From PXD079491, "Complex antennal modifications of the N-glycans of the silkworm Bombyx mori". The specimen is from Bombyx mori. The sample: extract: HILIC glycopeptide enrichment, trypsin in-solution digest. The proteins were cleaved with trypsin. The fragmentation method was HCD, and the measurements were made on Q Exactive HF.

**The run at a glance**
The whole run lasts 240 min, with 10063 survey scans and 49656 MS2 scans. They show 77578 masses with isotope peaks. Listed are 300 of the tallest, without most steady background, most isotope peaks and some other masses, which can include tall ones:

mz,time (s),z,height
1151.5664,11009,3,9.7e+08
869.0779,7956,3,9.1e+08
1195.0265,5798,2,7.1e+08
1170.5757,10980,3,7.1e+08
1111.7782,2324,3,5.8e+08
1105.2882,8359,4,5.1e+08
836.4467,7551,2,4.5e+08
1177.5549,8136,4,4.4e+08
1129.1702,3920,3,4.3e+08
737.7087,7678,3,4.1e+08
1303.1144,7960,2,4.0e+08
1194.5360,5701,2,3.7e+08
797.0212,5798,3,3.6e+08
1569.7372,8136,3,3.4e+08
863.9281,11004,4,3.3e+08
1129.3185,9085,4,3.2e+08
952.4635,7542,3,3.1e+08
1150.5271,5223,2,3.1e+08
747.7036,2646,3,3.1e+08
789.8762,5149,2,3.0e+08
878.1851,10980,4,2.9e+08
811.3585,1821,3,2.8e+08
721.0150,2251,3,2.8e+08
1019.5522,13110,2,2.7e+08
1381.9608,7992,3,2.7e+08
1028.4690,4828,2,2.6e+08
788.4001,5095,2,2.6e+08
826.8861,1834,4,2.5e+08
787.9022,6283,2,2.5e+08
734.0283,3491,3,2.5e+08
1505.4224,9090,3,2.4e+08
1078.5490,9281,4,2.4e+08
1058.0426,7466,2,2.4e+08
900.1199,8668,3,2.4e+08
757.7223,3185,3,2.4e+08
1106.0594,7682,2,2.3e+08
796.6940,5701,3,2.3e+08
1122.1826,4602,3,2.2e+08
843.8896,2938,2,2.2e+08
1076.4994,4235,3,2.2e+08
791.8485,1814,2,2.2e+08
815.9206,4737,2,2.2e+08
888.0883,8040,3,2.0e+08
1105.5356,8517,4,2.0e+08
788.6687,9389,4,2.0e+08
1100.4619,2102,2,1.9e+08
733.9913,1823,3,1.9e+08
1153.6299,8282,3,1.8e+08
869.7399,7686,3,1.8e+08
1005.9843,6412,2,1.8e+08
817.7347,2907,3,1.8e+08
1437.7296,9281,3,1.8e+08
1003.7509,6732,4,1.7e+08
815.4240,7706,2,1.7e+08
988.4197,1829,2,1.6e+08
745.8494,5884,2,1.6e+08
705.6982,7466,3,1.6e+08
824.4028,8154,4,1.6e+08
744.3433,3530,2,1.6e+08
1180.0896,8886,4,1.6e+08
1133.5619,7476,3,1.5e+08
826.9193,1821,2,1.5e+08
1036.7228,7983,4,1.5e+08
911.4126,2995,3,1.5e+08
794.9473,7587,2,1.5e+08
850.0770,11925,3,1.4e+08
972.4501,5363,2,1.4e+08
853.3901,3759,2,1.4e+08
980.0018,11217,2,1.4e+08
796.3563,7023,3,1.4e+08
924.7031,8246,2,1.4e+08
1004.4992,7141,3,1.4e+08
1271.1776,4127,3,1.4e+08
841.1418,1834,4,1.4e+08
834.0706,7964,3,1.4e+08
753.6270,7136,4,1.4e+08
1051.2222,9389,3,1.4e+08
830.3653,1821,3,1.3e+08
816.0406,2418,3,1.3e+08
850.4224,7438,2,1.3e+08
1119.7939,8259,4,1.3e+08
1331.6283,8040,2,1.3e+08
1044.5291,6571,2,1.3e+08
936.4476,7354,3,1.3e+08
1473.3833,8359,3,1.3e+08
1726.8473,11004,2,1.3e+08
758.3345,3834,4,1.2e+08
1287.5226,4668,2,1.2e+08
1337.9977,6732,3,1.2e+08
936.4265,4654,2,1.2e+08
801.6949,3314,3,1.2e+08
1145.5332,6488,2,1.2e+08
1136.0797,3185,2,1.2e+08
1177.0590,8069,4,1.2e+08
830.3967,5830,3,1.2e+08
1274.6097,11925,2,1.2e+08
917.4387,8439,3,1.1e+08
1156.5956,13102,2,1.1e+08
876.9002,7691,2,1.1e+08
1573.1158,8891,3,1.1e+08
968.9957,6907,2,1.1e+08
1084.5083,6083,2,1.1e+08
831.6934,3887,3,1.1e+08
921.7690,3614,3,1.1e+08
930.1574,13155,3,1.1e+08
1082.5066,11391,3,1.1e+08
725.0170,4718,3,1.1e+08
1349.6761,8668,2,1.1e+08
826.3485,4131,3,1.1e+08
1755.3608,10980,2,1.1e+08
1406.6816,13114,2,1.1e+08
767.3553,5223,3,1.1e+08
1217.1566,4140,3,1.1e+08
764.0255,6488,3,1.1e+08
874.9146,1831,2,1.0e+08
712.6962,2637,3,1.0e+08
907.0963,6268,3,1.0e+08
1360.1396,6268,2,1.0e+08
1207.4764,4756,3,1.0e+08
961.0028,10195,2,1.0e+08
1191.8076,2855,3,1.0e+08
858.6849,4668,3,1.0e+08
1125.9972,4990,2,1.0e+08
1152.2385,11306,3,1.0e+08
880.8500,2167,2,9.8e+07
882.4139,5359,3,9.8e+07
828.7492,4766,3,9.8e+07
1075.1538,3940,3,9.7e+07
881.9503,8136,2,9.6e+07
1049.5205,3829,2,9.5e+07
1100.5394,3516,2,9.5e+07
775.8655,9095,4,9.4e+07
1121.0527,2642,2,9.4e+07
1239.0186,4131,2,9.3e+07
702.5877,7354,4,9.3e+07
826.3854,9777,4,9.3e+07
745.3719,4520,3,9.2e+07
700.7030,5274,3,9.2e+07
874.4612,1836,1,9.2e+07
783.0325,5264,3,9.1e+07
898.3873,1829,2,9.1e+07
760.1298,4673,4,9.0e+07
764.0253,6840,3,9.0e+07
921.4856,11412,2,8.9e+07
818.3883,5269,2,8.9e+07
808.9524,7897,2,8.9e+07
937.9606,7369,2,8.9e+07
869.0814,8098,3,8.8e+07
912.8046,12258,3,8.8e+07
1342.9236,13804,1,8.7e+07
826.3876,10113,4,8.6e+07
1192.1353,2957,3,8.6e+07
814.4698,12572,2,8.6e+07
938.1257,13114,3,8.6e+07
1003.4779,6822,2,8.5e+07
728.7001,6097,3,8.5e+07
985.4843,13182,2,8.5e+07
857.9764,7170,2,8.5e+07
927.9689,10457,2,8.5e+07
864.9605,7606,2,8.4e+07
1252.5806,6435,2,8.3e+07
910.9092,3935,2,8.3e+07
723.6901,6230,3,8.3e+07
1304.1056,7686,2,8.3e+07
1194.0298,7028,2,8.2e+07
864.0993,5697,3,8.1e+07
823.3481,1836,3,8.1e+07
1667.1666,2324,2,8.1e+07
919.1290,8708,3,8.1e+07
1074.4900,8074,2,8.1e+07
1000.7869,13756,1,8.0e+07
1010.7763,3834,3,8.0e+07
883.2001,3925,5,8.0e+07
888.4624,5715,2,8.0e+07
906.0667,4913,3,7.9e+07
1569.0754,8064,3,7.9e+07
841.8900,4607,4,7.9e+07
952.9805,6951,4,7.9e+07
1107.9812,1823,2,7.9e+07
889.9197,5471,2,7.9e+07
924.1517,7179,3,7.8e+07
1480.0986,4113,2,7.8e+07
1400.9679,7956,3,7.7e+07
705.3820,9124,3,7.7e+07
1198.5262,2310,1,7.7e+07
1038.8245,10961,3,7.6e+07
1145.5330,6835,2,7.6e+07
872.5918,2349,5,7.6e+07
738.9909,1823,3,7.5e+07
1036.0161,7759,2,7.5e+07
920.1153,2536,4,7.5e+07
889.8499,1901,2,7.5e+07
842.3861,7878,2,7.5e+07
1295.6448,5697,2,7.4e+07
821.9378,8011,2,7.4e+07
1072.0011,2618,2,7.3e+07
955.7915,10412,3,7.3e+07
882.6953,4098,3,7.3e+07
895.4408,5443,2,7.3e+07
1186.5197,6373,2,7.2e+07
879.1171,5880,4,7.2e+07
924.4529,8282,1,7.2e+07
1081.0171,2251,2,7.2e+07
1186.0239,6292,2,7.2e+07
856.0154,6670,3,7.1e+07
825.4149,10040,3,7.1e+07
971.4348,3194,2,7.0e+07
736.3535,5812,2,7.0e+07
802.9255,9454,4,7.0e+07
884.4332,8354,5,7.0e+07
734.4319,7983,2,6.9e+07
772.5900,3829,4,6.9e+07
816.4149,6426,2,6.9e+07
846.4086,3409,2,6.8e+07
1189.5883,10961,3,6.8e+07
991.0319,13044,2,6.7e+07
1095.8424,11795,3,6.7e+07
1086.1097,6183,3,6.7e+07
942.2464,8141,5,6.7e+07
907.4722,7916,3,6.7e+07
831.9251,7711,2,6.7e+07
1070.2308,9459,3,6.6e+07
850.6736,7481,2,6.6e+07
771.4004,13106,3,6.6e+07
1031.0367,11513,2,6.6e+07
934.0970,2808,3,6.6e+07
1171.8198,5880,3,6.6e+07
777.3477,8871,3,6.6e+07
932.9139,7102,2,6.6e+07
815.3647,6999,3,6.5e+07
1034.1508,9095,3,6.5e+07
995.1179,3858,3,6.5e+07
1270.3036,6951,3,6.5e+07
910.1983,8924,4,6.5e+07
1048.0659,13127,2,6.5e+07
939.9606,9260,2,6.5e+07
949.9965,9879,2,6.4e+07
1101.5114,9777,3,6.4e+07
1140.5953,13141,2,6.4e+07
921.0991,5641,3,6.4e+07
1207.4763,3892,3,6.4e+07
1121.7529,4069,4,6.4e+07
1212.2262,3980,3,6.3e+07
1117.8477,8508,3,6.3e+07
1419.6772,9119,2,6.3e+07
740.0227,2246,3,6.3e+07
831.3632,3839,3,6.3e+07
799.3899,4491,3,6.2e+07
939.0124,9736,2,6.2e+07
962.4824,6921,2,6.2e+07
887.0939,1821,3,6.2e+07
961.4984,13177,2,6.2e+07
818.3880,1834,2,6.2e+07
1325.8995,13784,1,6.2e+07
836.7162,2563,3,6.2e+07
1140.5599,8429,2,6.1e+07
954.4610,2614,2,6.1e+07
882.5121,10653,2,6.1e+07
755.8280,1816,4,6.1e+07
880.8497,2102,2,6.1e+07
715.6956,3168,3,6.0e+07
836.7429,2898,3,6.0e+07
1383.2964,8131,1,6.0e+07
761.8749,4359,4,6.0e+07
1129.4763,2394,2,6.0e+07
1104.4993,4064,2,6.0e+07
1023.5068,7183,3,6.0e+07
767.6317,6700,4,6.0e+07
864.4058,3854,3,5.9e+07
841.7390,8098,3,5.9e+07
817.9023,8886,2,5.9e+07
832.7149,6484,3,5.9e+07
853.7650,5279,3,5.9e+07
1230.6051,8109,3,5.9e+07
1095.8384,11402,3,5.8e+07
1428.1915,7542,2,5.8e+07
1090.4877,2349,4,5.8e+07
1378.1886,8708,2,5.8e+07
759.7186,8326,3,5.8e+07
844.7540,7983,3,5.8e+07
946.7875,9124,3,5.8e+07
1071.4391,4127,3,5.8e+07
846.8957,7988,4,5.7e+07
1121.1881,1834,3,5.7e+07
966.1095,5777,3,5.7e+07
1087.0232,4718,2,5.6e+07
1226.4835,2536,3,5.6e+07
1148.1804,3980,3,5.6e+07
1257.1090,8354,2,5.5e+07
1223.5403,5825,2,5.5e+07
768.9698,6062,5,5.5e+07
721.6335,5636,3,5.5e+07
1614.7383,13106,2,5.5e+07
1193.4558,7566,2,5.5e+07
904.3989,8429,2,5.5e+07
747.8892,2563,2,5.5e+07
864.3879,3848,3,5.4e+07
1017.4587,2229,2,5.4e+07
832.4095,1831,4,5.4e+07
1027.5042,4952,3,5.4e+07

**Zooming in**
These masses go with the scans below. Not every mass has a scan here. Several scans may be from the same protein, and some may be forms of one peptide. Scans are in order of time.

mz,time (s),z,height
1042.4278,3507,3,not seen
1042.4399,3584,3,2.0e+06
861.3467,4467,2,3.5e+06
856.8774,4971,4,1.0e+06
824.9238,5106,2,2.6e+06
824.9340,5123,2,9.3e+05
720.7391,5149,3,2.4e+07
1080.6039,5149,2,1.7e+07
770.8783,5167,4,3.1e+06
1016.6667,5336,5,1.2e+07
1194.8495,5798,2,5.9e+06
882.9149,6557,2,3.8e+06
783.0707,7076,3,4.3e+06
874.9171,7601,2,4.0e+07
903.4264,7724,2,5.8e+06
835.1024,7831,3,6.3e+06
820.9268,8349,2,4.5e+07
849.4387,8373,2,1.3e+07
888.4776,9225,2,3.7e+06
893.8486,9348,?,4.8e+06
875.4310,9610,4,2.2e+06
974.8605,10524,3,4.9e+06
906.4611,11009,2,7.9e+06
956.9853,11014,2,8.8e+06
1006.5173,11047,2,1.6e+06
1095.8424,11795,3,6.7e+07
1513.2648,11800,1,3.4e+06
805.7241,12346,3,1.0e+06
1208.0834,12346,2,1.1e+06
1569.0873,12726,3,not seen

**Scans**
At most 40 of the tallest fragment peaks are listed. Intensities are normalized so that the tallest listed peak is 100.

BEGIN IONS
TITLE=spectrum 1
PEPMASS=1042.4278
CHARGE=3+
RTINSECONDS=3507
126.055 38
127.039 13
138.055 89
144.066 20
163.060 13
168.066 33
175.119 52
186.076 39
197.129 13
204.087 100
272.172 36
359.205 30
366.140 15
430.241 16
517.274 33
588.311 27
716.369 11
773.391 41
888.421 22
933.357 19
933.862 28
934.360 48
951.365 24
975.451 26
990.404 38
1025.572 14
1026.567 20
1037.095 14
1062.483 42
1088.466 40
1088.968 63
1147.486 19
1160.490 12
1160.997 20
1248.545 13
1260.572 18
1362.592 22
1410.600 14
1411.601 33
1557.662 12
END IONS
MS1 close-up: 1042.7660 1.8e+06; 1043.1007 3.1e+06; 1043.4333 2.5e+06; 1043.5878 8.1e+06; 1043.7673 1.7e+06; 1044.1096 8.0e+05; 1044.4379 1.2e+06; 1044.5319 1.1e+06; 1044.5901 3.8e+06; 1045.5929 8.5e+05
Proposed peptide: SESGSSNSAGSPVLNGC(cam)GDGGGESSDGGAASASPR (90%)
Protein: Eukaryotic peptide chain release factor GTP-binding subunit (692806, Q2F6A7)
Identified fragments:
- y1, 175.119
- y2, 272.172
- y3, 359.205
- y4, 430.241
- y5, 517.274
- y6, 588.311
- y8, 716.369
- y9, 773.391
- y10, 888.421
- y11, 975.451
- y12, 1062.483
- y14, 1248.545
- y16, 1362.592
- y32^2, 1411.601
- b11, 951.365
- b13, 1147.486
- b14, 1260.572
- internal-PV, 197.129

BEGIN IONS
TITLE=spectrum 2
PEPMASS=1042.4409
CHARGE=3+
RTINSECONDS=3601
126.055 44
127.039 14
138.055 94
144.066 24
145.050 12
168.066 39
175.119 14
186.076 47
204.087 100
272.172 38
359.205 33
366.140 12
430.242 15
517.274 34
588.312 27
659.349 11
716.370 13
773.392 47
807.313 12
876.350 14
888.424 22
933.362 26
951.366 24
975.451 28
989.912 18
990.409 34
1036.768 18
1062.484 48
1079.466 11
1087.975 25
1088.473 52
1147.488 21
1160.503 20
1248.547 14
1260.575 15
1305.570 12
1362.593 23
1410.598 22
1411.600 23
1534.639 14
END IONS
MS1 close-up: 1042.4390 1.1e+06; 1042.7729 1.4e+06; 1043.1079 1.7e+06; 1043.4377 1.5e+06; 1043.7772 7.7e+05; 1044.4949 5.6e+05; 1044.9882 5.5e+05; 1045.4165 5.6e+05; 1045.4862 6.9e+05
The same precursor as scan 1, but 2 min later. The peaks in common include that scan's y8, y9, y10, y11, y12, y14, y16 and y32^2.
Proposed peptide: SESGSSNSAGSPVLNGC(cam)GDGGGESSDGGAASASPR (99%)
Protein: Eukaryotic peptide chain release factor GTP-binding subunit (692806, Q2F6A7)
Identified fragments:
- y1, 175.119
- y2, 272.172
- y3, 359.205
- y4, 430.242
- y5, 517.274
- y6, 588.312
- y7, 659.349
- y8, 716.370
- y9, 773.392
- y10, 888.424
- y11, 975.451
- y12, 1062.484
- y14, 1248.547
- y15, 1305.570
- y16, 1362.593
- y18, 1534.639
- y20^2, 876.350
- y22^2, 989.912
- y24^2, 1087.975
- y32^2, 1411.600
- b9, 807.313
- b11, 951.366
- b13, 1147.488
- b14, 1260.575
- y24-17^2, 1079.466
- parent-17^3, 1036.768
- y22^2 M+1, 990.409
- y24^2 M+1, 1088.473

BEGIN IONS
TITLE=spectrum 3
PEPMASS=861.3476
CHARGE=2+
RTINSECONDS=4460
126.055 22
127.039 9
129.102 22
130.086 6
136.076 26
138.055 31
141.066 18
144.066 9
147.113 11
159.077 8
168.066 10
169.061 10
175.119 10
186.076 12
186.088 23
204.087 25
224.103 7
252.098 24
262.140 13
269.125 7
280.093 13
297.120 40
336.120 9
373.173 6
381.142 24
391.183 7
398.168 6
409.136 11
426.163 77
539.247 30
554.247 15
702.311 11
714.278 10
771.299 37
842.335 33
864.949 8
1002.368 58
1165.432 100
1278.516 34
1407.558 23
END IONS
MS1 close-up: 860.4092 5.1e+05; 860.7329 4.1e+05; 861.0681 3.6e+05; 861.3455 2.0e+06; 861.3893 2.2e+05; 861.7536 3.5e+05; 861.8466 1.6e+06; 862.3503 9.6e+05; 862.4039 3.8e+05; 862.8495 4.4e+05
Proposed peptide: unassigned

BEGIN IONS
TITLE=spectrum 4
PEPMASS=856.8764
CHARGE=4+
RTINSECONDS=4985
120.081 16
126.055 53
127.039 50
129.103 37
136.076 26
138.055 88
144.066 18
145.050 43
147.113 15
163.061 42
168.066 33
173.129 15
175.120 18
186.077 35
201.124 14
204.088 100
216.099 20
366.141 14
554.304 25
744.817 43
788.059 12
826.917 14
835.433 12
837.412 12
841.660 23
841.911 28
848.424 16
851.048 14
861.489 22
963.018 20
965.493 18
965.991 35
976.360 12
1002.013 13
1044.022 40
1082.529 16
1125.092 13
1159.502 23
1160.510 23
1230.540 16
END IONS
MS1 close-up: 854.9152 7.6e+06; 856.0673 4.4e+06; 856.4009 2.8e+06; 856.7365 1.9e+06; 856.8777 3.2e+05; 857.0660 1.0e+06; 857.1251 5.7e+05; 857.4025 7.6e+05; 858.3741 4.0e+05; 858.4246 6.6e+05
Proposed peptide: unassigned

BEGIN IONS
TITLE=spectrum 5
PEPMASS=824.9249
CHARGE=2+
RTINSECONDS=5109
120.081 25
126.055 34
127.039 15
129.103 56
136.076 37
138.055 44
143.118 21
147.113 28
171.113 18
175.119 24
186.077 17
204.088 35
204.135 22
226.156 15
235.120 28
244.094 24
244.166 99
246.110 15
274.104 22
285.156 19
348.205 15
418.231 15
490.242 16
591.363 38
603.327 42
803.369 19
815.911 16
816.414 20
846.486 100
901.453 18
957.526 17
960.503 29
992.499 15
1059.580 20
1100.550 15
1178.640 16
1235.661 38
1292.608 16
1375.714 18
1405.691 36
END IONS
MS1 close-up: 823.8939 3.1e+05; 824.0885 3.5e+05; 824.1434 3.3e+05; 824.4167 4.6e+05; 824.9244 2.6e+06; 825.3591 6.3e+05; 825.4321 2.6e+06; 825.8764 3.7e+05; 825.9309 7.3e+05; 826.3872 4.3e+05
Proposed peptide: VANEGGFQPSAPHIPK (99%)
Protein: LCP18 (692371, O96052)
Identified fragments:
- y1, 147.113
- y2, 244.166
- y5, 591.363
- y8, 846.486
- y11, 1178.640
- y12, 1235.661
- b2, 171.113
- b3, 285.156
- b8, 803.369
- b13, 1292.608
- b14, 1405.691
- y1-18, 129.103
- y2-18, 226.156
- y9-17, 957.526
- a2, 143.118
- parent-17^2, 816.414
- internal-PH, 235.120
- internal-NE, 244.094
- internal-PHI, 348.205
- internal-PSAPH, 490.242
- internal-PSAPHI, 603.327
- F immonium, 120.081

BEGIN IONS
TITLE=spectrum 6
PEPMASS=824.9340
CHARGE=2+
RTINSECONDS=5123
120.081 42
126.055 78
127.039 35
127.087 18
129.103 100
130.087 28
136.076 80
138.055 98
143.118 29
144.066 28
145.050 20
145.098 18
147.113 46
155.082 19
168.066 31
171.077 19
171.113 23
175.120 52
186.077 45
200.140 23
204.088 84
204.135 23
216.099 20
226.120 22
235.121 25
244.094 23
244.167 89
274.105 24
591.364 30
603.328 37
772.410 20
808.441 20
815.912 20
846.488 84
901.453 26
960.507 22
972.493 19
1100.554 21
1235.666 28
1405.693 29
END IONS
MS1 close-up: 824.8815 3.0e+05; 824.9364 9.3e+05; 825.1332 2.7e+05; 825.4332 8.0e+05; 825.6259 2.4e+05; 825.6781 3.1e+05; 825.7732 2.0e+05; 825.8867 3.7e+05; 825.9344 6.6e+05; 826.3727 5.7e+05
The same precursor as scan 5 and at about the same time. Recurring here: scan 5's b2, b14, y1, y2, y5, y8 and y12.
Proposed peptide: VANEGGFQPSAPHIPK (90%)
Protein: LCP18 (692371, O96052)
Identified fragments:
- y1, 147.113
- y2, 244.167
- y5, 591.364
- y8, 846.488
- y12, 1235.666
- b2, 171.113
- b14, 1405.693
- y1-18, 129.103
- y1-17, 130.087
- a2, 143.118
- internal-EGG, 244.094
- internal-PSAPHI, 603.328
- F immonium, 120.081

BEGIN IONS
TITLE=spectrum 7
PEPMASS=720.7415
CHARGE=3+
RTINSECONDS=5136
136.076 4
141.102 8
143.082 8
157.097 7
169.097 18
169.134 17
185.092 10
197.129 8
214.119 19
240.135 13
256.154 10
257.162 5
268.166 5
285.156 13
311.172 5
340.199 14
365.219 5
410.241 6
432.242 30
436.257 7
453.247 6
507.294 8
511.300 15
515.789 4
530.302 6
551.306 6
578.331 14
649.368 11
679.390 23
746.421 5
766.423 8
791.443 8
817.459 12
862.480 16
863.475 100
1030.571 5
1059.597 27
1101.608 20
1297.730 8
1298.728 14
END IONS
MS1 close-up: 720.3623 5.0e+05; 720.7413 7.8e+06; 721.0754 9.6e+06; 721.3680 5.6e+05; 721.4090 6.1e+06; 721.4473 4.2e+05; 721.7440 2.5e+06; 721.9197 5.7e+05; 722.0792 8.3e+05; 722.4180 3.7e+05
Proposed peptide: AAAAPAPVAAAPAAPVPSPAPAAPR (99%)
Protein: dihydrolipoyllysine-residue acetyltransferase (A0A8R2DPL8)
Identified fragments:
- y5, 511.300
- y5^2, 256.154
- y7, 679.390
- y7^2, 340.199
- y8, 766.423
- y9, 863.475
- y9^2, 432.242
- y11, 1059.597
- y11^2, 530.302
- y14, 1298.728
- b2, 143.082
- b3, 214.119
- b4, 285.156
- b6, 453.247
- b8, 649.368
- b10, 791.443
- b11, 862.480
- b13, 1030.571
- b14, 1101.608
- b16, 1297.730
- a4, 257.162
- internal-AP-28, 141.102
- internal-PS-28, 157.097
- internal-AP, 169.097
- internal-PV-28, 169.134
- internal-PS, 185.092
- internal-PV, 197.129
- internal-AAP, 240.135
- internal-APV, 268.166
- internal-AAAP, 311.172
- internal-PAPV, 365.219
- internal-PVAAA, 410.241
- internal-PAPVA, 436.257
- internal-PAPVAA, 507.294

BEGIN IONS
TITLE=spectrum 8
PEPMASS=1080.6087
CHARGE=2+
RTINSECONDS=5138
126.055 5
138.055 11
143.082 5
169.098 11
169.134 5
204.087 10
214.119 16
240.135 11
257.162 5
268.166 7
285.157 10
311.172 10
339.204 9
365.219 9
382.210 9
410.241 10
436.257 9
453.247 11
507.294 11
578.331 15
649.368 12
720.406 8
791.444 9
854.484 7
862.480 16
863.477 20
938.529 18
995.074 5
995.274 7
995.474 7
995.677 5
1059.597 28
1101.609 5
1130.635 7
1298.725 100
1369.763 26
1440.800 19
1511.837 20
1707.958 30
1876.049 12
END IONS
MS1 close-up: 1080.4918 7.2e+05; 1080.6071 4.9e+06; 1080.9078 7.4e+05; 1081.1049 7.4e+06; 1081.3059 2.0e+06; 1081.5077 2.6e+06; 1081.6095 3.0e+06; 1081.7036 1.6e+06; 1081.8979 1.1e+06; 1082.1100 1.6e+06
The same neutral mass as scan 7, at another charge and at about the same time. The peaks in common include scan 7's b6, b8, b10, b11, b14, y9, y11 and y14.
Proposed peptide: AAAAPAPVAAAPAAPVPSPAPAAPR (99%)
Protein: dihydrolipoyllysine-residue acetyltransferase (A0A8R2DPL8)
Identified fragments:
- y9, 863.477
- y11, 1059.597
- y12, 1130.635
- y14, 1298.725
- y15, 1369.763
- y16, 1440.800
- y17, 1511.837
- y19, 1707.958
- y19^2, 854.484
- y21, 1876.049
- y21^2, 938.529
- b2, 143.082
- b3, 214.119
- b4, 285.157
- b5, 382.210
- b6, 453.247
- b8, 649.368
- b9, 720.406
- b10, 791.444
- b11, 862.480
- b14, 1101.609
- a4, 257.162
- internal-AP, 169.098
- internal-AAP, 240.135
- internal-APV, 268.166
- internal-AAAP, 311.172
- internal-APVA, 339.204
- internal-PAPV, 365.219
- internal-PVAAA, 410.241
- internal-PAPVA, 436.257
- internal-PAPVAA, 507.294

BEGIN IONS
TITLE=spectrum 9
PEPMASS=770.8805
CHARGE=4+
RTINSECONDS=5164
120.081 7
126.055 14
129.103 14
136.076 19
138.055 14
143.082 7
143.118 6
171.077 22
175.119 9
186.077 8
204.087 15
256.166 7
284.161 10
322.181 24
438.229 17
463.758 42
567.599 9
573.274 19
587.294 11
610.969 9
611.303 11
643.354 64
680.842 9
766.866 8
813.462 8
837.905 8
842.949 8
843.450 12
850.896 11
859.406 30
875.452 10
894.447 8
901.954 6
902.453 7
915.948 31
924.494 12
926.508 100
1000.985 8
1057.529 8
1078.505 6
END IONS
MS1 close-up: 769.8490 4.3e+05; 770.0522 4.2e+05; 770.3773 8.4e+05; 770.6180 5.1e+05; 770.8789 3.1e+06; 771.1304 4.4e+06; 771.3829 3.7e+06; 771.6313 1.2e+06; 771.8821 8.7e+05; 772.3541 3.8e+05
Proposed peptide: unknown

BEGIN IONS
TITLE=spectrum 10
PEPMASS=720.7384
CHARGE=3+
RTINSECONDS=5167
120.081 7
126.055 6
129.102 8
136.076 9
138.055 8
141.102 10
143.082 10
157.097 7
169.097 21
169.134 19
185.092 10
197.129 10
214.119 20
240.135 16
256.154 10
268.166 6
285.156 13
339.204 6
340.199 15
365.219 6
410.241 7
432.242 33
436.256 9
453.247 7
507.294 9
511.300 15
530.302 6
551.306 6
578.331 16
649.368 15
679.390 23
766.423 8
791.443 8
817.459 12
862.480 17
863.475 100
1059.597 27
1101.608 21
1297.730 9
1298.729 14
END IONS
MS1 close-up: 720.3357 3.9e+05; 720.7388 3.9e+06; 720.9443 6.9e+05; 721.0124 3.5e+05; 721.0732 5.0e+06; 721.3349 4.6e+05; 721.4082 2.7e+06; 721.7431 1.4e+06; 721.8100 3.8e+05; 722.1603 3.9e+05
The same precursor as scan 7. The peaks in common include scan 7's y7, y7^2, y8, y9, y9^2, y11, y11^2 and y14.
Proposed peptide: AAAAPAPVAAAPAAPVPSPAPAAPR (99%)
Protein: dihydrolipoyllysine-residue acetyltransferase (A0A8R2DPL8)
Identified fragments:
- y5, 511.300
- y5^2, 256.154
- y7, 679.390
- y7^2, 340.199
- y8, 766.423
- y9, 863.475
- y9^2, 432.242
- y11, 1059.597
- y11^2, 530.302
- y14, 1298.729
- b2, 143.082
- b3, 214.119
- b4, 285.156
- b6, 453.247
- b8, 649.368
- b10, 791.443
- b11, 862.480
- b14, 1101.608
- b16, 1297.730
- internal-AP-28, 141.102
- internal-PS-28, 157.097
- internal-AP, 169.097
- internal-PV-28, 169.134
- internal-PS, 185.092
- internal-PV, 197.129
- internal-AAP, 240.135
- internal-APV, 268.166
- internal-APVA, 339.204
- internal-PAPV, 365.219
- internal-PVAAA, 410.241
- internal-PAPVA, 436.256
- internal-PAPVAA, 507.294

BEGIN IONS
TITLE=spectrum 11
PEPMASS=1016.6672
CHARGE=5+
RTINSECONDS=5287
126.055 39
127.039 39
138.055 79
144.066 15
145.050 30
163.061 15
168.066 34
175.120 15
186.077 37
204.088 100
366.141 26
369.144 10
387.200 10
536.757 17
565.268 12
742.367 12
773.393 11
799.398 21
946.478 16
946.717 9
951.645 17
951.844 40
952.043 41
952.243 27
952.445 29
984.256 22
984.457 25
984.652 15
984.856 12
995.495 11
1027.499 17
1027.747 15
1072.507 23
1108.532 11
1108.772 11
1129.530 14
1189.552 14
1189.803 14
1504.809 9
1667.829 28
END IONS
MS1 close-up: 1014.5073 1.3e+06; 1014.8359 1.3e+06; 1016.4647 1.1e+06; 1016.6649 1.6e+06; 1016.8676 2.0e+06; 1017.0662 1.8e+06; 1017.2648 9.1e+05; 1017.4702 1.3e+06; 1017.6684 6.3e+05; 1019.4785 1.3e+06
Proposed peptide: unknown

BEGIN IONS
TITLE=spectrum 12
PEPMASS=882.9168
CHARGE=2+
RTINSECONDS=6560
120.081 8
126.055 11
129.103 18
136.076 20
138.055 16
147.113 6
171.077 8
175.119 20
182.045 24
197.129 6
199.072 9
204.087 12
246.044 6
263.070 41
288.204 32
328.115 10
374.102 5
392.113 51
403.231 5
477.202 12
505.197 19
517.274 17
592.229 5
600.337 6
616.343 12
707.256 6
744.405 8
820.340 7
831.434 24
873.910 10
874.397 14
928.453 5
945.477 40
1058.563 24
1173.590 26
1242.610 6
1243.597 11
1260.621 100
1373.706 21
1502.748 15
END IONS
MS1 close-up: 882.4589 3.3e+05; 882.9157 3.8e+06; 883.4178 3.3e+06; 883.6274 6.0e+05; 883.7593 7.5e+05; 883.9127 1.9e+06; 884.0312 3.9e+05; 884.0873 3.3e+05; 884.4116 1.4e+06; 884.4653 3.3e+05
Proposed peptide: DM(ox)EISDLNSQVNDLR (99%)
Protein: Troponin I (692734, Q5FYZ4)
Identified fragments:
- y1, 175.119
- y2, 288.204
- y3, 403.231
- y4, 517.274
- y5, 616.343
- y6, 744.405
- y7, 831.434
- y8, 945.477
- y9, 1058.563
- y10, 1173.590
- y11, 1260.621
- y12, 1373.706
- y13, 1502.748
- b2, 263.070
- b3, 392.113
- b4, 505.197
- b5, 592.229
- b6, 707.256
- b7, 820.340
- y8-17, 928.453
- y11-18, 1242.610
- y11-17, 1243.597
- b2-64, 199.072
- b3-64, 328.115
- b3-18, 374.102
- a4, 477.202
- parent-18^2, 873.910
- parent-17^2, 874.397

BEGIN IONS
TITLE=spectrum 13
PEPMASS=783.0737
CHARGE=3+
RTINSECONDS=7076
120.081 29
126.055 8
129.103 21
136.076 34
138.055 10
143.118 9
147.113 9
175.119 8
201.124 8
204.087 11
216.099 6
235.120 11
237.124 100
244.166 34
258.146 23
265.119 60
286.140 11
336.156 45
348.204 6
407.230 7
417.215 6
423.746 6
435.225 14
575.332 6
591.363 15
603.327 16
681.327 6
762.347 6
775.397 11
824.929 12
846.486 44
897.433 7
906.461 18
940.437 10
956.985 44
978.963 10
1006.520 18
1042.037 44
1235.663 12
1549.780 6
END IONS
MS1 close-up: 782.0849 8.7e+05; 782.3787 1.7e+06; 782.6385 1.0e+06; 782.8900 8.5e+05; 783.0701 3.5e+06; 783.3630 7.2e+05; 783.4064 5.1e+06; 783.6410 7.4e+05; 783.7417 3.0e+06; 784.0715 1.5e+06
Relative to scan 6, the neutral mass is about 698.35 Da heavier. Recurring here: scan 6's y1, y2, y5, y8 and y12.
Proposed peptide: TYAVTYVANEGGFQPSAPHIPK (99%)
Protein: LCP18 (692371, O96052)
Identified fragments:
- y1, 147.113
- y2, 244.166
- y5, 591.363
- y8, 846.486
- y8^2, 423.746
- y12, 1235.663
- y15, 1549.780
- y15^2, 775.397
- y16^2, 824.929
- y17^2, 906.461
- y18^2, 956.985
- y19^2, 1006.520
- y20^2, 1042.037
- b2, 265.119
- b3, 336.156
- b4, 435.225
- y1-18, 129.103
- b4-18, 417.215
- b6-18, 681.327
- a2, 237.124
- a4, 407.230
- internal-VT, 201.124
- internal-PH, 235.120
- internal-PHI, 348.204
- internal-PSAPHI, 603.327
- F immonium, 120.081
- Y immonium, 136.076

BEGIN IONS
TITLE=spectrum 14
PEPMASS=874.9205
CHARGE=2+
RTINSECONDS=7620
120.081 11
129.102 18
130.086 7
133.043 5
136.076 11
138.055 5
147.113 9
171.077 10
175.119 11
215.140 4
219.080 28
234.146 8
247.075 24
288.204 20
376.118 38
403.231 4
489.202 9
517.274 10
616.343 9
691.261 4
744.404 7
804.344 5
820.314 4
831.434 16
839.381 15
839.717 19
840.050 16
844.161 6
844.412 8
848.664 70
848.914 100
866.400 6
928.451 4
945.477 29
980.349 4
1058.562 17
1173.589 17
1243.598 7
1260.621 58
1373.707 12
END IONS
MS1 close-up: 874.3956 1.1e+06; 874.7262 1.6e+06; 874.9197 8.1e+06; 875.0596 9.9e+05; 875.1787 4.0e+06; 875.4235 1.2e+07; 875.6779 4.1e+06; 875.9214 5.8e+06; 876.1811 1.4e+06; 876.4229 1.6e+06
Relative to scan 12, this peptide measures about 15.99 Da lighter. Recurring here: scan 12's y5, y6, y7, y8, y9, y10, y11 and y12. Shifted by that mass: scan 12's b2 to 247.075, b3 to 376.118, b4 to 489.202, b6 to 691.261, b7 to 804.344.
Proposed peptide: DMEISDLNSQVNDLR (99%)
Protein: Troponin I (692734, Q5FYZ4)
Identified fragments:
- y1, 175.119
- y2, 288.204
- y3, 403.231
- y4, 517.274
- y5, 616.343
- y6, 744.404
- y7, 831.434
- y8, 945.477
- y9, 1058.562
- y10, 1173.589
- y11, 1260.621
- y12, 1373.707
- b2, 247.075
- b3, 376.118
- b4, 489.202
- b6, 691.261
- b7, 804.344
- y8-17, 928.451
- y11-17, 1243.598
- a2, 219.080
- parent-17^2, 866.400

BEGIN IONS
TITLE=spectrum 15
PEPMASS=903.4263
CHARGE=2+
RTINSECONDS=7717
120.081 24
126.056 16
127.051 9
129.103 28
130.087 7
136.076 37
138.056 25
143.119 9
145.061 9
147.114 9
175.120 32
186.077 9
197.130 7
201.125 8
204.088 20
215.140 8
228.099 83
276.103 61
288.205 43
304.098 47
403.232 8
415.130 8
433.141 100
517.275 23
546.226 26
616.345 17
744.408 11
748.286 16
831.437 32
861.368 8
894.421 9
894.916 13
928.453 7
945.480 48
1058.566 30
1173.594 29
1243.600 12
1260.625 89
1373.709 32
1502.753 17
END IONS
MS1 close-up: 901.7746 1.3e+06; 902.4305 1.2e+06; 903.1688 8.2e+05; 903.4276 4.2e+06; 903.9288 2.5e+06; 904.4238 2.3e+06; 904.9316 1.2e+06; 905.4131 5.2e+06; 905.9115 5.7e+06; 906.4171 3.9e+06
Compared with scan 14, this peptide measures about 57.01 Da heavier. Recurring here: that scan's y5, y6, y7, y8, y9, y10, y11 and y12. Shifted by that mass: scan 14's b3 to 433.141, b4 to 546.226, b6 to 748.286, b7 to 861.368.
Proposed peptide: (cam)-DMEISDLNSQVNDLR (70%)
Protein: Troponin I (692734, Q5FYZ4), if the peptide is right
Identified fragments:
- y1, 175.120
- y2, 288.205
- y3, 403.232
- y4, 517.275
- y5, 616.345
- y6, 744.408
- y7, 831.437
- y8, 945.480
- y9, 1058.566
- y10, 1173.594
- y11, 1260.625
- y12, 1373.709
- y13, 1502.753
- b2, 304.098
- b3, 433.141
- b4, 546.226
- b6, 748.286
- b7, 861.368
- y8-17, 928.453
- y11-17, 1243.600
- b3-18, 415.130
- a1, 145.061
- a2, 276.103
- parent-18^2, 894.421
- parent-17^2, 894.916
- internal-IS, 201.125

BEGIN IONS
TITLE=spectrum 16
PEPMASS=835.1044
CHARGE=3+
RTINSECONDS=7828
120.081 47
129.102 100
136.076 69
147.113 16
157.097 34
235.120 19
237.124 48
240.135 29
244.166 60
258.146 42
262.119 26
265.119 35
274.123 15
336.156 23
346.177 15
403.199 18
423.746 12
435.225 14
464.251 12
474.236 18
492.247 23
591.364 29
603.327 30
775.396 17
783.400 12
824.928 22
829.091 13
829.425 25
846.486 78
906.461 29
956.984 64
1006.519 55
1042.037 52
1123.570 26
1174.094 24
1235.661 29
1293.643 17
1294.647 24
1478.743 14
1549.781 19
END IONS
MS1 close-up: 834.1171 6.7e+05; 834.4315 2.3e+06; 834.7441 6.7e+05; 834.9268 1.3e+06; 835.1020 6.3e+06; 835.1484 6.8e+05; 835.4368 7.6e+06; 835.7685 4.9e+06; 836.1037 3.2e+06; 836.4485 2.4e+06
Relative to scan 13, this peptide measures about 156.09 Da heavier. Shared peaks include that scan's y12, y15, y15^2, y16^2, y17^2, y18^2, y19^2 and y20^2. Shifted by that mass: scan 13's b3 to 492.247 (b5 here).
Proposed peptide: GVTYAVTYVANEGGFQPSAPHIPK (99%)
Protein: LCP18 (692371, O96052)
Identified fragments:
- y1, 147.113
- y2, 244.166
- y5, 591.364
- y8, 846.486
- y8^2, 423.746
- y12, 1235.661
- y14, 1478.743
- y15, 1549.781
- y15^2, 775.396
- y16^2, 824.928
- y17^2, 906.461
- y18^2, 956.984
- y19^2, 1006.519
- y20^2, 1042.037
- y21^2, 1123.570
- y22^2, 1174.094
- b2, 157.097
- b3, 258.146
- b5, 492.247
- b3-18, 240.135
- b4-18, 403.199
- b5-18, 474.236
- a2, 129.102
- a5, 464.251
- parent-18^3, 829.091
- parent-17^3, 829.425
- internal-PH, 235.120
- internal-TY-28, 237.124
- internal-GGF, 262.119
- internal-TY, 265.119
- internal-TYA, 336.156
- internal-VTYA, 435.225
- internal-PSAPHI, 603.327
- F immonium, 120.081
- Y immonium, 136.076

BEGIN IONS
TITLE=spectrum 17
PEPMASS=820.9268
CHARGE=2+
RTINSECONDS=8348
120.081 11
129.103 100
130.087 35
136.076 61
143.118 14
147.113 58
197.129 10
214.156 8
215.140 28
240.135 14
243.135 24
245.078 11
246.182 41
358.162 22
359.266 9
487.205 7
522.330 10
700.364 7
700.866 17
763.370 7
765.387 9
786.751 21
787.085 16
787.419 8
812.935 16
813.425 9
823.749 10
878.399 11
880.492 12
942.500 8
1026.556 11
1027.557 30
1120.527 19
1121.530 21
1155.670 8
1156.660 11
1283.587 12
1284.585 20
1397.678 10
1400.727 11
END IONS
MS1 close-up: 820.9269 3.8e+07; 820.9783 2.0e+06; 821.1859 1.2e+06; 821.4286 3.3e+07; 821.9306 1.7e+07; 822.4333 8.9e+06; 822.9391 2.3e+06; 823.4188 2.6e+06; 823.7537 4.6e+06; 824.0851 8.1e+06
Proposed peptide: LEDEKFDLEYIVK (99%)
Protein: Troponin I (692734, Q5FYZ4)
Identified fragments:
- y1, 147.113
- y2, 246.182
- y3, 359.266
- y4, 522.330
- y8, 1026.556
- b2, 243.135
- b3, 358.162
- b4, 487.205
- y1-18, 129.103
- y1-17, 130.087
- a2, 215.140
- internal-ED, 245.078
- F immonium, 120.081
- Y immonium, 136.076

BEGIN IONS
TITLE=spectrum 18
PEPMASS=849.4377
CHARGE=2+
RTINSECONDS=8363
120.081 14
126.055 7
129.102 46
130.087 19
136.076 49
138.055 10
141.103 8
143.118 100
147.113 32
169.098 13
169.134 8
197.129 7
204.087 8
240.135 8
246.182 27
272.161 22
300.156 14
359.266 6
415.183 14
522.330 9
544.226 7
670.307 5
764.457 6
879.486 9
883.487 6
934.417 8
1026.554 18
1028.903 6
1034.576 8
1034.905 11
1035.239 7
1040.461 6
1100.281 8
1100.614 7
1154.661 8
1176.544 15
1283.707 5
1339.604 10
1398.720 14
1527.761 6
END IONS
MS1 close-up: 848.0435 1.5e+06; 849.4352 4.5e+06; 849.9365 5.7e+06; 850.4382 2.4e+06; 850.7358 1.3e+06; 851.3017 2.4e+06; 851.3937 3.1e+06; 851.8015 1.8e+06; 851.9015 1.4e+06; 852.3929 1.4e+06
Compared with scan 17, this peptide measures about 57.02 Da heavier. Shared peaks include scan 17's y1, y2, y3, y4 and y8. Shifted by that mass: scan 17's b2 to 300.156, b3 to 415.183, b4 to 544.226.
Proposed peptide: (cam)-LEDEKFDLEYIVK (85%)
Protein: Troponin I (692734, Q5FYZ4)
Identified fragments:
- y1, 147.113
- y2, 246.182
- y3, 359.266
- y4, 522.330
- y6, 764.457
- y7, 879.486
- y8, 1026.554
- y11, 1398.720
- y12, 1527.761
- b2, 300.156
- b3, 415.183
- b4, 544.226
- b7, 934.417
- b9, 1176.544
- b10, 1339.604
- b10^2, 670.307
- y1-18, 129.102
- y1-17, 130.087
- a1, 143.118
- a2, 272.161
- F immonium, 120.081
- Y immonium, 136.076

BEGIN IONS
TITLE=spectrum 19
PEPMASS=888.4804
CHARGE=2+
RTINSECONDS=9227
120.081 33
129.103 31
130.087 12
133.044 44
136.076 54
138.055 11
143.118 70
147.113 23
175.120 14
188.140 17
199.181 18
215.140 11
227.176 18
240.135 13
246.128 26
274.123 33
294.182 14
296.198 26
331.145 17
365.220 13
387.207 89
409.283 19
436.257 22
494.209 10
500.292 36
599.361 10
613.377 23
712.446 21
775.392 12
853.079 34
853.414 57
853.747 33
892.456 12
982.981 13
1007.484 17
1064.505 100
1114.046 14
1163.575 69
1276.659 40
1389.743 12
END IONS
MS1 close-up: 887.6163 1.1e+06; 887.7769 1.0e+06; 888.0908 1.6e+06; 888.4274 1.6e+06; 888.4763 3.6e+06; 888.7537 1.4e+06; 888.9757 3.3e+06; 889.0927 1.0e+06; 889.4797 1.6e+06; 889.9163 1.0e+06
Proposed peptide: LLC(cam)IIVGDQNDVAAFK (99%)
Protein: dihydrolipoyllysine-residue acetyltransferase (A0A8R2DPL8)
Identified fragments:
- y1, 147.113
- y2, 294.182
- y3, 365.220
- y4, 436.257
- y8, 892.456
- y9, 1007.484
- y10, 1064.505
- y11, 1163.575
- y12, 1276.659
- y13, 1389.743
- y14^2, 775.392
- b2, 227.176
- b3, 387.207
- b4, 500.292
- b5, 613.377
- b6, 712.446
- y1-18, 129.103
- y1-17, 130.087
- a2, 199.181
- internal-LC(cam)-28, 246.128
- internal-LC(cam), 274.123
- F immonium, 120.081
- C(cam) immonium, 133.044

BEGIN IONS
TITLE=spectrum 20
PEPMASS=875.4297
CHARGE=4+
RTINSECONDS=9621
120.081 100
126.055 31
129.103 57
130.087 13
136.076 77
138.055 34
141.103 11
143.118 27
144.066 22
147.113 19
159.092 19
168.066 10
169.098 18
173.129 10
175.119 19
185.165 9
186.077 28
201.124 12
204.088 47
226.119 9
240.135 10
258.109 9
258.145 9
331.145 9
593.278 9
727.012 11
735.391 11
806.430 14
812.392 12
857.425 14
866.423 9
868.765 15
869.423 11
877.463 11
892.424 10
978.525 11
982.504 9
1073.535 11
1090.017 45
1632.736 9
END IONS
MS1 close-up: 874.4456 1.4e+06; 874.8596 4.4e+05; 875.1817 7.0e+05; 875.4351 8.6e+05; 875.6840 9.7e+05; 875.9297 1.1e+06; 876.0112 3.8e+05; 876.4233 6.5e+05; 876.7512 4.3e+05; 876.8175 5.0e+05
Proposed peptide: ISTLNVNAMEFVPSFSKPSQASDSTDSPTSPQK with an M+1 precursor (50%)
Protein: Eukaryotic peptide chain release factor GTP-binding subunit (692806, Q2F6A7), if the peptide is right
Identified fragments:
- y1, 147.113
- y16, 1632.736
- y21^2, 1090.017
- y21^3, 727.012
- b2, 201.124
- b10, 1073.535
- y1-18, 129.103
- y1-17, 130.087
- y2-17, 258.145
- a2, 173.129
- F immonium, 120.081

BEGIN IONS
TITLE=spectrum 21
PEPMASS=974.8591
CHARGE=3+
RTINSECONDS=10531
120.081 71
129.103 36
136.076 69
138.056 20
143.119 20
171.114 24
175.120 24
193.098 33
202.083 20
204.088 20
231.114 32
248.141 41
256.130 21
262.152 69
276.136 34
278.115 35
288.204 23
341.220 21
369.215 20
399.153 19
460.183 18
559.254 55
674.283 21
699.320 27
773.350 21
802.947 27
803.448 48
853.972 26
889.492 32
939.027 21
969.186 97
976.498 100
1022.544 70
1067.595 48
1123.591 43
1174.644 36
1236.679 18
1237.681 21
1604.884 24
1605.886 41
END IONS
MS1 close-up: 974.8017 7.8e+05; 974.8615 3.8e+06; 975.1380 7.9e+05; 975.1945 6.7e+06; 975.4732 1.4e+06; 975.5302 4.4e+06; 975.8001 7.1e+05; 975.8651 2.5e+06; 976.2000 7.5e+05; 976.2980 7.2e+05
Proposed peptide: QFSNVDVSVAVATPTGLITPILHNADSR (90%)
Protein: dihydrolipoyllysine-residue acetyltransferase (A0A8R2DPL8)
Identified fragments:
- y1, 175.120
- y2, 262.152
- y6, 699.320
- y9, 1022.544
- y10, 1123.591
- y11, 1236.679
- y15, 1604.884
- y15^2, 802.947
- b2, 276.136
- b4-17, 460.183
- b5-17, 559.254
- b6-17, 674.283
- b7-17, 773.350
- a2, 248.141
- parent-17^3, 969.186
- internal-VA-28, 143.119
- internal-VA, 171.114
- internal-SN, 202.083
- internal-PTG, 256.130
- internal-VAVA, 341.220
- internal-VATP, 369.215
- F immonium, 120.081
- y15^2 M+1, 803.448
- y11 M+1, 1237.681
- y15 M+1, 1605.886

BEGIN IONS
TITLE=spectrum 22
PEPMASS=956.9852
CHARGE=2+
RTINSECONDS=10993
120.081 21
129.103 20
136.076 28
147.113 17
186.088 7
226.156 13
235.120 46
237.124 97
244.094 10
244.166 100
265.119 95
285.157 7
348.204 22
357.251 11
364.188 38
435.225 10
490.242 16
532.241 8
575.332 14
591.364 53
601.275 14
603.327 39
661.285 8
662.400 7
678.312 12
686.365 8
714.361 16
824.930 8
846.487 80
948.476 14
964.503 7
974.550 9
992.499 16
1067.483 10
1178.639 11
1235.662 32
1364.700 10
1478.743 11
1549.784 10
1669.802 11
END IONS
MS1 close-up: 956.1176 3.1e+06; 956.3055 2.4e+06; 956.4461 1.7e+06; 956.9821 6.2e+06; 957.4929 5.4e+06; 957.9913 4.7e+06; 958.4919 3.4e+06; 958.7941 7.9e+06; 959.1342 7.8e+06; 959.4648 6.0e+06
Relative to scan 6, this peptide measures about 264.10 Da heavier. Recurring here: scan 6's y1, y2, y5, y8 and y12. Moved by the same mass: that scan's b2 to 435.225 (b4 here), b14 to 1669.802 (b16 here).
Proposed peptide: TYVANEGGFQPSAPHIPK (99%)
Protein: LCP18 (692371, O96052)
Identified fragments:
- y1, 147.113
- y2, 244.166
- y3, 357.251
- y5, 591.364
- y6, 662.400
- y8, 846.487
- y9, 974.550
- y11, 1178.639
- y12, 1235.662
- y13, 1364.700
- y14, 1478.743
- y15, 1549.784
- y16^2, 824.930
- b2, 265.119
- b3, 364.188
- b4, 435.225
- b6, 678.312
- b10, 1067.483
- b16, 1669.802
- y1-18, 129.103
- y2-18, 226.156
- b5-17, 532.241
- b6-17, 661.285
- a2, 237.124
- parent-17^2, 948.476
- internal-AN, 186.088
- internal-PH, 235.120
- internal-NE, 244.094
- internal-VAN, 285.157
- internal-PHI, 348.204
- internal-PSAPH, 490.242
- internal-PSAPHI, 603.327
- F immonium, 120.081
- Y immonium, 136.076

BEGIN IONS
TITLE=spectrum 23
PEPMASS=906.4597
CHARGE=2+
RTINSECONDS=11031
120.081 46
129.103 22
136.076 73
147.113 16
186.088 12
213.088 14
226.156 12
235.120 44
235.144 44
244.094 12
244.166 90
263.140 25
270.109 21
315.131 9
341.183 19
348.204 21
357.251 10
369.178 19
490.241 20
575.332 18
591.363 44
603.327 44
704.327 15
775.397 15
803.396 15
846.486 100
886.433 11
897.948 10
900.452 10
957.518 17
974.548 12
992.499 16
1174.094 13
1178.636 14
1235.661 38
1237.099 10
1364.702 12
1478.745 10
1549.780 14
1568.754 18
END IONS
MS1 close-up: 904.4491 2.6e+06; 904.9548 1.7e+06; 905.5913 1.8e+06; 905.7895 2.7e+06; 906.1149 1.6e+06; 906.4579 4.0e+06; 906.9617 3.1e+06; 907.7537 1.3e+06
Compared with scan 22, the neutral mass is about 101.05 Da lighter. The peaks in common include scan 22's y5, y8, y9, y11, y12, y13, y14 and y15. Moved by the same mass: scan 22's b3 to 263.140 (b2 here), b16 to 1568.754 (b15 here).
Proposed peptide: YVANEGGFQPSAPHIPK (99%)
Protein: LCP18 (692371, O96052)
Identified fragments:
- y1, 147.113
- y2, 244.166
- y3, 357.251
- y5, 591.363
- y8, 846.486
- y9, 974.548
- y11, 1178.636
- y12, 1235.661
- y13, 1364.702
- y14, 1478.745
- y15, 1549.780
- y15^2, 775.397
- b2, 263.140
- b15, 1568.754
- y1-18, 129.103
- y2-18, 226.156
- y9-17, 957.518
- a2, 235.144
- parent-17^2, 897.948
- internal-AN, 186.088
- internal-PH, 235.120
- internal-NE, 244.094
- internal-ANE, 315.131
- internal-PHI, 348.204
- internal-PSAPH, 490.241
- internal-PSAPHI, 603.327
- F immonium, 120.081
- Y immonium, 136.076

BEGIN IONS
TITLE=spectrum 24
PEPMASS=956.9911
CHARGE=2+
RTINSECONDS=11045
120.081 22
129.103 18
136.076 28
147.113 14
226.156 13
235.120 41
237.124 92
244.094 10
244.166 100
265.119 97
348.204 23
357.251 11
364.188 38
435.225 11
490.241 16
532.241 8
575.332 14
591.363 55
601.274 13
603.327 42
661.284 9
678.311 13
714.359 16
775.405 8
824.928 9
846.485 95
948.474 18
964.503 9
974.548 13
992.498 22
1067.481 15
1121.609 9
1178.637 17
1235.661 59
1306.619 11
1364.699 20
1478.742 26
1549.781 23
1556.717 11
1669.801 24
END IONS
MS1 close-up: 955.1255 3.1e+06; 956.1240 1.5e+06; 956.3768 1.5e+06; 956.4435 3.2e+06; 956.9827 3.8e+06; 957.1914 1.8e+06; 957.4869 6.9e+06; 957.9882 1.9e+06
The same precursor as scan 22. Shared peaks include that scan's y8, y9, y11, y12, y13, y14, y15 and y16^2.
Proposed peptide: TYVANEGGFQPSAPHIPK (99%)
Protein: LCP18 (692371, O96052)
Identified fragments:
- y1, 147.113
- y2, 244.166
- y3, 357.251
- y5, 591.363
- y8, 846.485
- y9, 974.548
- y10, 1121.609
- y11, 1178.637
- y12, 1235.661
- y13, 1364.699
- y14, 1478.742
- y15, 1549.781
- y16^2, 824.928
- b2, 265.119
- b3, 364.188
- b4, 435.225
- b6, 678.311
- b10, 1067.481
- b15, 1556.717
- b16, 1669.801
- y1-18, 129.103
- y2-18, 226.156
- b5-17, 532.241
- b6-17, 661.284
- a2, 237.124
- parent-17^2, 948.474
- internal-PH, 235.120
- internal-NE, 244.094
- internal-PHI, 348.204
- internal-PSAPH, 490.241
- internal-PSAPHI, 603.327
- F immonium, 120.081
- Y immonium, 136.076

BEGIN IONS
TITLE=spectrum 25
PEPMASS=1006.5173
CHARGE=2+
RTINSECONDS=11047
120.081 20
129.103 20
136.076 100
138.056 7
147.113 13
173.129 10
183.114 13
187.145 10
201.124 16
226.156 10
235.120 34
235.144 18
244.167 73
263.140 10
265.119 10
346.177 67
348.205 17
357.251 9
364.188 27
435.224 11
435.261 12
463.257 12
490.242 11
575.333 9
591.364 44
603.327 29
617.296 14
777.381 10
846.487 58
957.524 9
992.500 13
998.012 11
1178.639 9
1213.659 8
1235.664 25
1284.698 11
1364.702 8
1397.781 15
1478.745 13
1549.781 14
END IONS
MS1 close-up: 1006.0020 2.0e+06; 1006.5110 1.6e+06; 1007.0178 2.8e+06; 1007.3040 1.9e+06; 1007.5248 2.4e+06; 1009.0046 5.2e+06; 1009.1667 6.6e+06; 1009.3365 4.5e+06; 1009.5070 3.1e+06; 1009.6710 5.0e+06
Compared with scan 24, the neutral mass is about 99.05 Da heavier. Shared peaks include that scan's y3, y5, y8, y11, y12, y13, y14 and y15. Shifted by that mass: scan 24's b6 to 777.381 (b7 here).
Proposed peptide: VTYVANEGGFQPSAPHIPK (99%)
Protein: LCP18 (692371, O96052)
Identified fragments:
- y1, 147.113
- y2, 244.167
- y3, 357.251
- y5, 591.364
- y8, 846.487
- y11, 1178.639
- y12, 1235.664
- y13, 1364.702
- y14, 1478.745
- y15, 1549.781
- b2, 201.124
- b3, 364.188
- b4, 463.257
- b7, 777.381
- y1-18, 129.103
- y2-18, 226.156
- y9-17, 957.524
- b2-18, 183.114
- b3-18, 346.177
- a2, 173.129
- a4, 435.261
- parent-17^2, 998.012
- internal-PH, 235.120
- internal-YV-28, 235.144
- internal-YV, 263.140
- internal-TY, 265.119
- internal-PHI, 348.205
- internal-TYVA, 435.224
- internal-PSAPH, 490.242
- internal-PSAPHI, 603.327
- F immonium, 120.081
- Y immonium, 136.076

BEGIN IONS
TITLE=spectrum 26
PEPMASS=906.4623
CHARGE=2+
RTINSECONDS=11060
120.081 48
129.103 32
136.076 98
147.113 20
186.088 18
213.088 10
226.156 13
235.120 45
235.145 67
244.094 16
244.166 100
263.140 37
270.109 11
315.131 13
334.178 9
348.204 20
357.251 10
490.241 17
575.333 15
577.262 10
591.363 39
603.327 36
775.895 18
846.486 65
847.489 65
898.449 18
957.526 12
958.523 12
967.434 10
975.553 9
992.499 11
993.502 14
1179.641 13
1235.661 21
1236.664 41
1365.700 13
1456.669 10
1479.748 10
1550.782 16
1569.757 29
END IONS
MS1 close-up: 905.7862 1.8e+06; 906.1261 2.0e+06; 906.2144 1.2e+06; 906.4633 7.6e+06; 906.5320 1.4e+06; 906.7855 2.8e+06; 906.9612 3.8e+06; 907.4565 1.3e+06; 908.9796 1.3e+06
The same precursor as scan 23 and at about the same time. The peaks in common include that scan's b2, y1, y2, y3, y5, y8 and y12.
Proposed peptide: YVANEGGFQPSAPHIPK (99%)
Protein: LCP18 (692371, O96052)
Identified fragments:
- y1, 147.113
- y2, 244.166
- y3, 357.251
- y5, 591.363
- y8, 846.486
- y12, 1235.661
- b2, 263.140
- b3, 334.178
- b5, 577.262
- y1-18, 129.103
- y2-18, 226.156
- y9-17, 957.526
- a2, 235.145
- internal-AN, 186.088
- internal-PH, 235.120
- internal-NE, 244.094
- internal-ANE, 315.131
- internal-PHI, 348.204
- internal-PSAPH, 490.241
- internal-PSAPHI, 603.327
- F immonium, 120.081
- Y immonium, 136.076
- y8 M+1, 847.489
- y9-17 M+1, 958.523

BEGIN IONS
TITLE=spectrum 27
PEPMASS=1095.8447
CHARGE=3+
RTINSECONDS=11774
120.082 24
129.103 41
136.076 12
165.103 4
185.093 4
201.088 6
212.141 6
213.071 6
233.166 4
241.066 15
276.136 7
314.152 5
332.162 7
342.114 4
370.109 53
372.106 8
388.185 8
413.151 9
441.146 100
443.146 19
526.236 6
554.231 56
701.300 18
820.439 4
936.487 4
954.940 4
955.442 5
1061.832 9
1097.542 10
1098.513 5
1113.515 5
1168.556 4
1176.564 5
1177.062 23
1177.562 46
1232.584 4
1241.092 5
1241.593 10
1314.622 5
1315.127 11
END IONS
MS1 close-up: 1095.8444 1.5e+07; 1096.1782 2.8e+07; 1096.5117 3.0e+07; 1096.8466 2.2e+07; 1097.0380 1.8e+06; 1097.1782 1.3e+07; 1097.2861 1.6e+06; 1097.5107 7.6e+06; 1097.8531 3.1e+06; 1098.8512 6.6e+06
Proposed peptide: not identified

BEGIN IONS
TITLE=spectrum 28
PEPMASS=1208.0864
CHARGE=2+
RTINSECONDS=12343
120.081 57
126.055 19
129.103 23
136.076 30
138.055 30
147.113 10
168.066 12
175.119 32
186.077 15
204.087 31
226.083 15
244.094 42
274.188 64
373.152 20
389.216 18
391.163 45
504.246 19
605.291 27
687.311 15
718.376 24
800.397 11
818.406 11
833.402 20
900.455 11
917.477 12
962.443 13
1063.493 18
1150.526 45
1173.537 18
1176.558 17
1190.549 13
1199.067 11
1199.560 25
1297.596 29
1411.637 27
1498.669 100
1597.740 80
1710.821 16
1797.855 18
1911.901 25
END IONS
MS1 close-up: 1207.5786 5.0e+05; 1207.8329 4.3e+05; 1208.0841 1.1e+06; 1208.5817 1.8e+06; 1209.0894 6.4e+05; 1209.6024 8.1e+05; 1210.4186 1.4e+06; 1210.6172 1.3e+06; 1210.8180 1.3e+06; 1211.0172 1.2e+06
Proposed peptide: ENFINSIVSNFSTEDITDDVR (99%)
Protein: Dynein heavy chain, cytoplasmic (A0A8R2M4E9)
Identified fragments:
- y1, 175.119
- y2, 274.188
- y3, 389.216
- y5, 605.291
- y6, 718.376
- y7, 833.402
- y8, 962.443
- y9, 1063.493
- y10, 1150.526
- y11, 1297.596
- y12, 1411.637
- y13, 1498.669
- y14, 1597.740
- y15, 1710.821
- y16, 1797.855
- b2, 244.094
- b3, 391.163
- b4, 504.246
- b7, 818.406
- b8, 917.477
- b17, 1911.901
- b2-18, 226.083
- b3-18, 373.152
- b6-18, 687.311
- b7-18, 800.397
- b8-17, 900.455
- parent-18^2, 1199.067
- parent-17^2, 1199.560
- F immonium, 120.081

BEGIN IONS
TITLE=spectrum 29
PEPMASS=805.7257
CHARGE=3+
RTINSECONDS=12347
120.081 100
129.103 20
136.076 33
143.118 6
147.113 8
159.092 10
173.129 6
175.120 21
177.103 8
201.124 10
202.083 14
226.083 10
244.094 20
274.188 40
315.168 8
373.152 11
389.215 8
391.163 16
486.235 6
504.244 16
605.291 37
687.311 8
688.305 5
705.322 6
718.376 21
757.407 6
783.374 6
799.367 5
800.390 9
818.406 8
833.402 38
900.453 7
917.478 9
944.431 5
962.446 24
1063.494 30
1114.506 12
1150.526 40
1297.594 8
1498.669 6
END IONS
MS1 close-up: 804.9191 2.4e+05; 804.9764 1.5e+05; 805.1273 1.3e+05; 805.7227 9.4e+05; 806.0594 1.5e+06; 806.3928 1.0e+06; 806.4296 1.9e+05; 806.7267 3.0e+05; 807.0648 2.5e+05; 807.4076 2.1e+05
Same neutral mass as scan 28, at another charge and at about the same time. Recurring here: that scan's y5, y6, y7, y8, y9, y10, y11 and y13.
Proposed peptide: ENFINSIVSNFSTEDITDDVR (99%)
Protein: Dynein heavy chain, cytoplasmic (A0A8R2M4E9)
Identified fragments:
- y1, 175.120
- y2, 274.188
- y3, 389.215
- y5, 605.291
- y6, 718.376
- y7, 833.402
- y8, 962.446
- y9, 1063.494
- y10, 1150.526
- y11, 1297.594
- y13, 1498.669
- y14^2, 799.367
- b2, 244.094
- b3, 391.163
- b4, 504.244
- b6, 705.322
- b7, 818.406
- b8, 917.478
- y8-18, 944.431
- b2-18, 226.083
- b3-18, 373.152
- b4-18, 486.235
- b6-18, 687.311
- b7-18, 800.390
- b8-17, 900.453
- internal-SI-28, 173.129
- internal-SI, 201.124
- internal-NS, 202.083
- internal-INS, 315.168
- F immonium, 120.081

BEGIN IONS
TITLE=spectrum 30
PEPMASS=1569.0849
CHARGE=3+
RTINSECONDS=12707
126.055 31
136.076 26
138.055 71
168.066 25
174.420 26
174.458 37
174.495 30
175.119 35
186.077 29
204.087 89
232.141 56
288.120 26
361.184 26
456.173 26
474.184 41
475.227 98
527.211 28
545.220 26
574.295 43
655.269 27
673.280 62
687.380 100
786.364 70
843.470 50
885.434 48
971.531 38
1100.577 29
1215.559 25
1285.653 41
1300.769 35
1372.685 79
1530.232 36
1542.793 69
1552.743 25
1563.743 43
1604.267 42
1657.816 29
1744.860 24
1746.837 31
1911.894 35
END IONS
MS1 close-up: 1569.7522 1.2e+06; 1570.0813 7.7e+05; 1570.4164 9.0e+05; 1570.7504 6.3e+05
Proposed peptide: not identified

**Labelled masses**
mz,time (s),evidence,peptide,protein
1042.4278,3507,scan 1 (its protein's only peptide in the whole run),SESGSSNSAGSPVLNGC(cam)GDGGGESSDGGAASASPR,Eukaryotic peptide chain release factor GTP-binding subunit (Q2F6A7) (rests on one peptide)
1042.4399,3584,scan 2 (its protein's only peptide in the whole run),SESGSSNSAGSPVLNGC(cam)GDGGGESSDGGAASASPR,Eukaryotic peptide chain release factor GTP-binding subunit (Q2F6A7) (rests on one peptide)
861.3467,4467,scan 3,no label,-
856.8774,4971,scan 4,no label,-
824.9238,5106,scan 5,VANEGGFQPSAPHIPK,LCP18 (O96052)
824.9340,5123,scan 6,VANEGGFQPSAPHIPK,LCP18 (O96052)
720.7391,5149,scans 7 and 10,AAAAPAPVAAAPAAPVPSPAPAAPR,dihydrolipoyllysine-residue acetyltransferase (A0A8R2DPL8)
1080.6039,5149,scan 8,AAAAPAPVAAAPAAPVPSPAPAAPR,dihydrolipoyllysine-residue acetyltransferase (A0A8R2DPL8)
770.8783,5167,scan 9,no label,-
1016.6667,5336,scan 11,no label,-
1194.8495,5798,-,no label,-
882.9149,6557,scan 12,DM(ox)EISDLNSQVNDLR,Troponin I (Q5FYZ4)
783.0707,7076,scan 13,TYAVTYVANEGGFQPSAPHIPK,LCP18 (O96052)
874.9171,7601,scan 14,DMEISDLNSQVNDLR,Troponin I (Q5FYZ4)
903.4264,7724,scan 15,(cam)-DMEISDLNSQVNDLR (uncertain),"Troponin I (Q5FYZ4), if the peptide is right"
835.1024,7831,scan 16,GVTYAVTYVANEGGFQPSAPHIPK,LCP18 (O96052)
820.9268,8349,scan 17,LEDEKFDLEYIVK,Troponin I (Q5FYZ4)
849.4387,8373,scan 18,(cam)-LEDEKFDLEYIVK,Troponin I (Q5FYZ4)
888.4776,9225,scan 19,LLC(cam)IIVGDQNDVAAFK,dihydrolipoyllysine-residue acetyltransferase (A0A8R2DPL8)
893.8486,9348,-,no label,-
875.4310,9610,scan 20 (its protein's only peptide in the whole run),ISTLNVNAMEFVPSFSKPSQASDSTDSPTSPQK with an M+1 precursor (uncertain),"Eukaryotic peptide chain release factor GTP-binding subunit (Q2F6A7), if the peptide is right (rests on one peptide)"
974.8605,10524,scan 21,QFSNVDVSVAVATPTGLITPILHNADSR,dihydrolipoyllysine-residue acetyltransferase (A0A8R2DPL8)
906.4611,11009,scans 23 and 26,YVANEGGFQPSAPHIPK,LCP18 (O96052)
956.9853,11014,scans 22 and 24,TYVANEGGFQPSAPHIPK,LCP18 (O96052)
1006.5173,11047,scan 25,VTYVANEGGFQPSAPHIPK,LCP18 (O96052)
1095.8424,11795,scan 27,no label,-
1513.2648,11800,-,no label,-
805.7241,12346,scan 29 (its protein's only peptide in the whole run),ENFINSIVSNFSTEDITDDVR,"Dynein heavy chain, cytoplasmic (A0A8R2M4E9) (rests on one peptide)"
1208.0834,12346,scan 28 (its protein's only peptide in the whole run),ENFINSIVSNFSTEDITDDVR,"Dynein heavy chain, cytoplasmic (A0A8R2M4E9) (rests on one peptide)"
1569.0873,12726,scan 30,no label,-

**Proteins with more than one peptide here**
- Scans 5, 6, 13, 16, 22, 23, 24, 25 and 26: 6 peptides of LCP18 (692371, O96052). These scans cover residues 81-104 of its 105 residues.
- Scans 7, 8, 10, 19 and 21: 3 peptides of dihydrolipoyllysine-residue acetyltransferase (A0A8R2DPL8). These scans cover residues 140-155, 175-199 and 364-391 of its 507 residues.
- Scans 12, 14, 17 and 18: 2 peptides of Troponin I (692734, Q5FYZ4). These scans cover residues 124-136 and 139-153 of its 225 residues. Scan 15 may belong here too.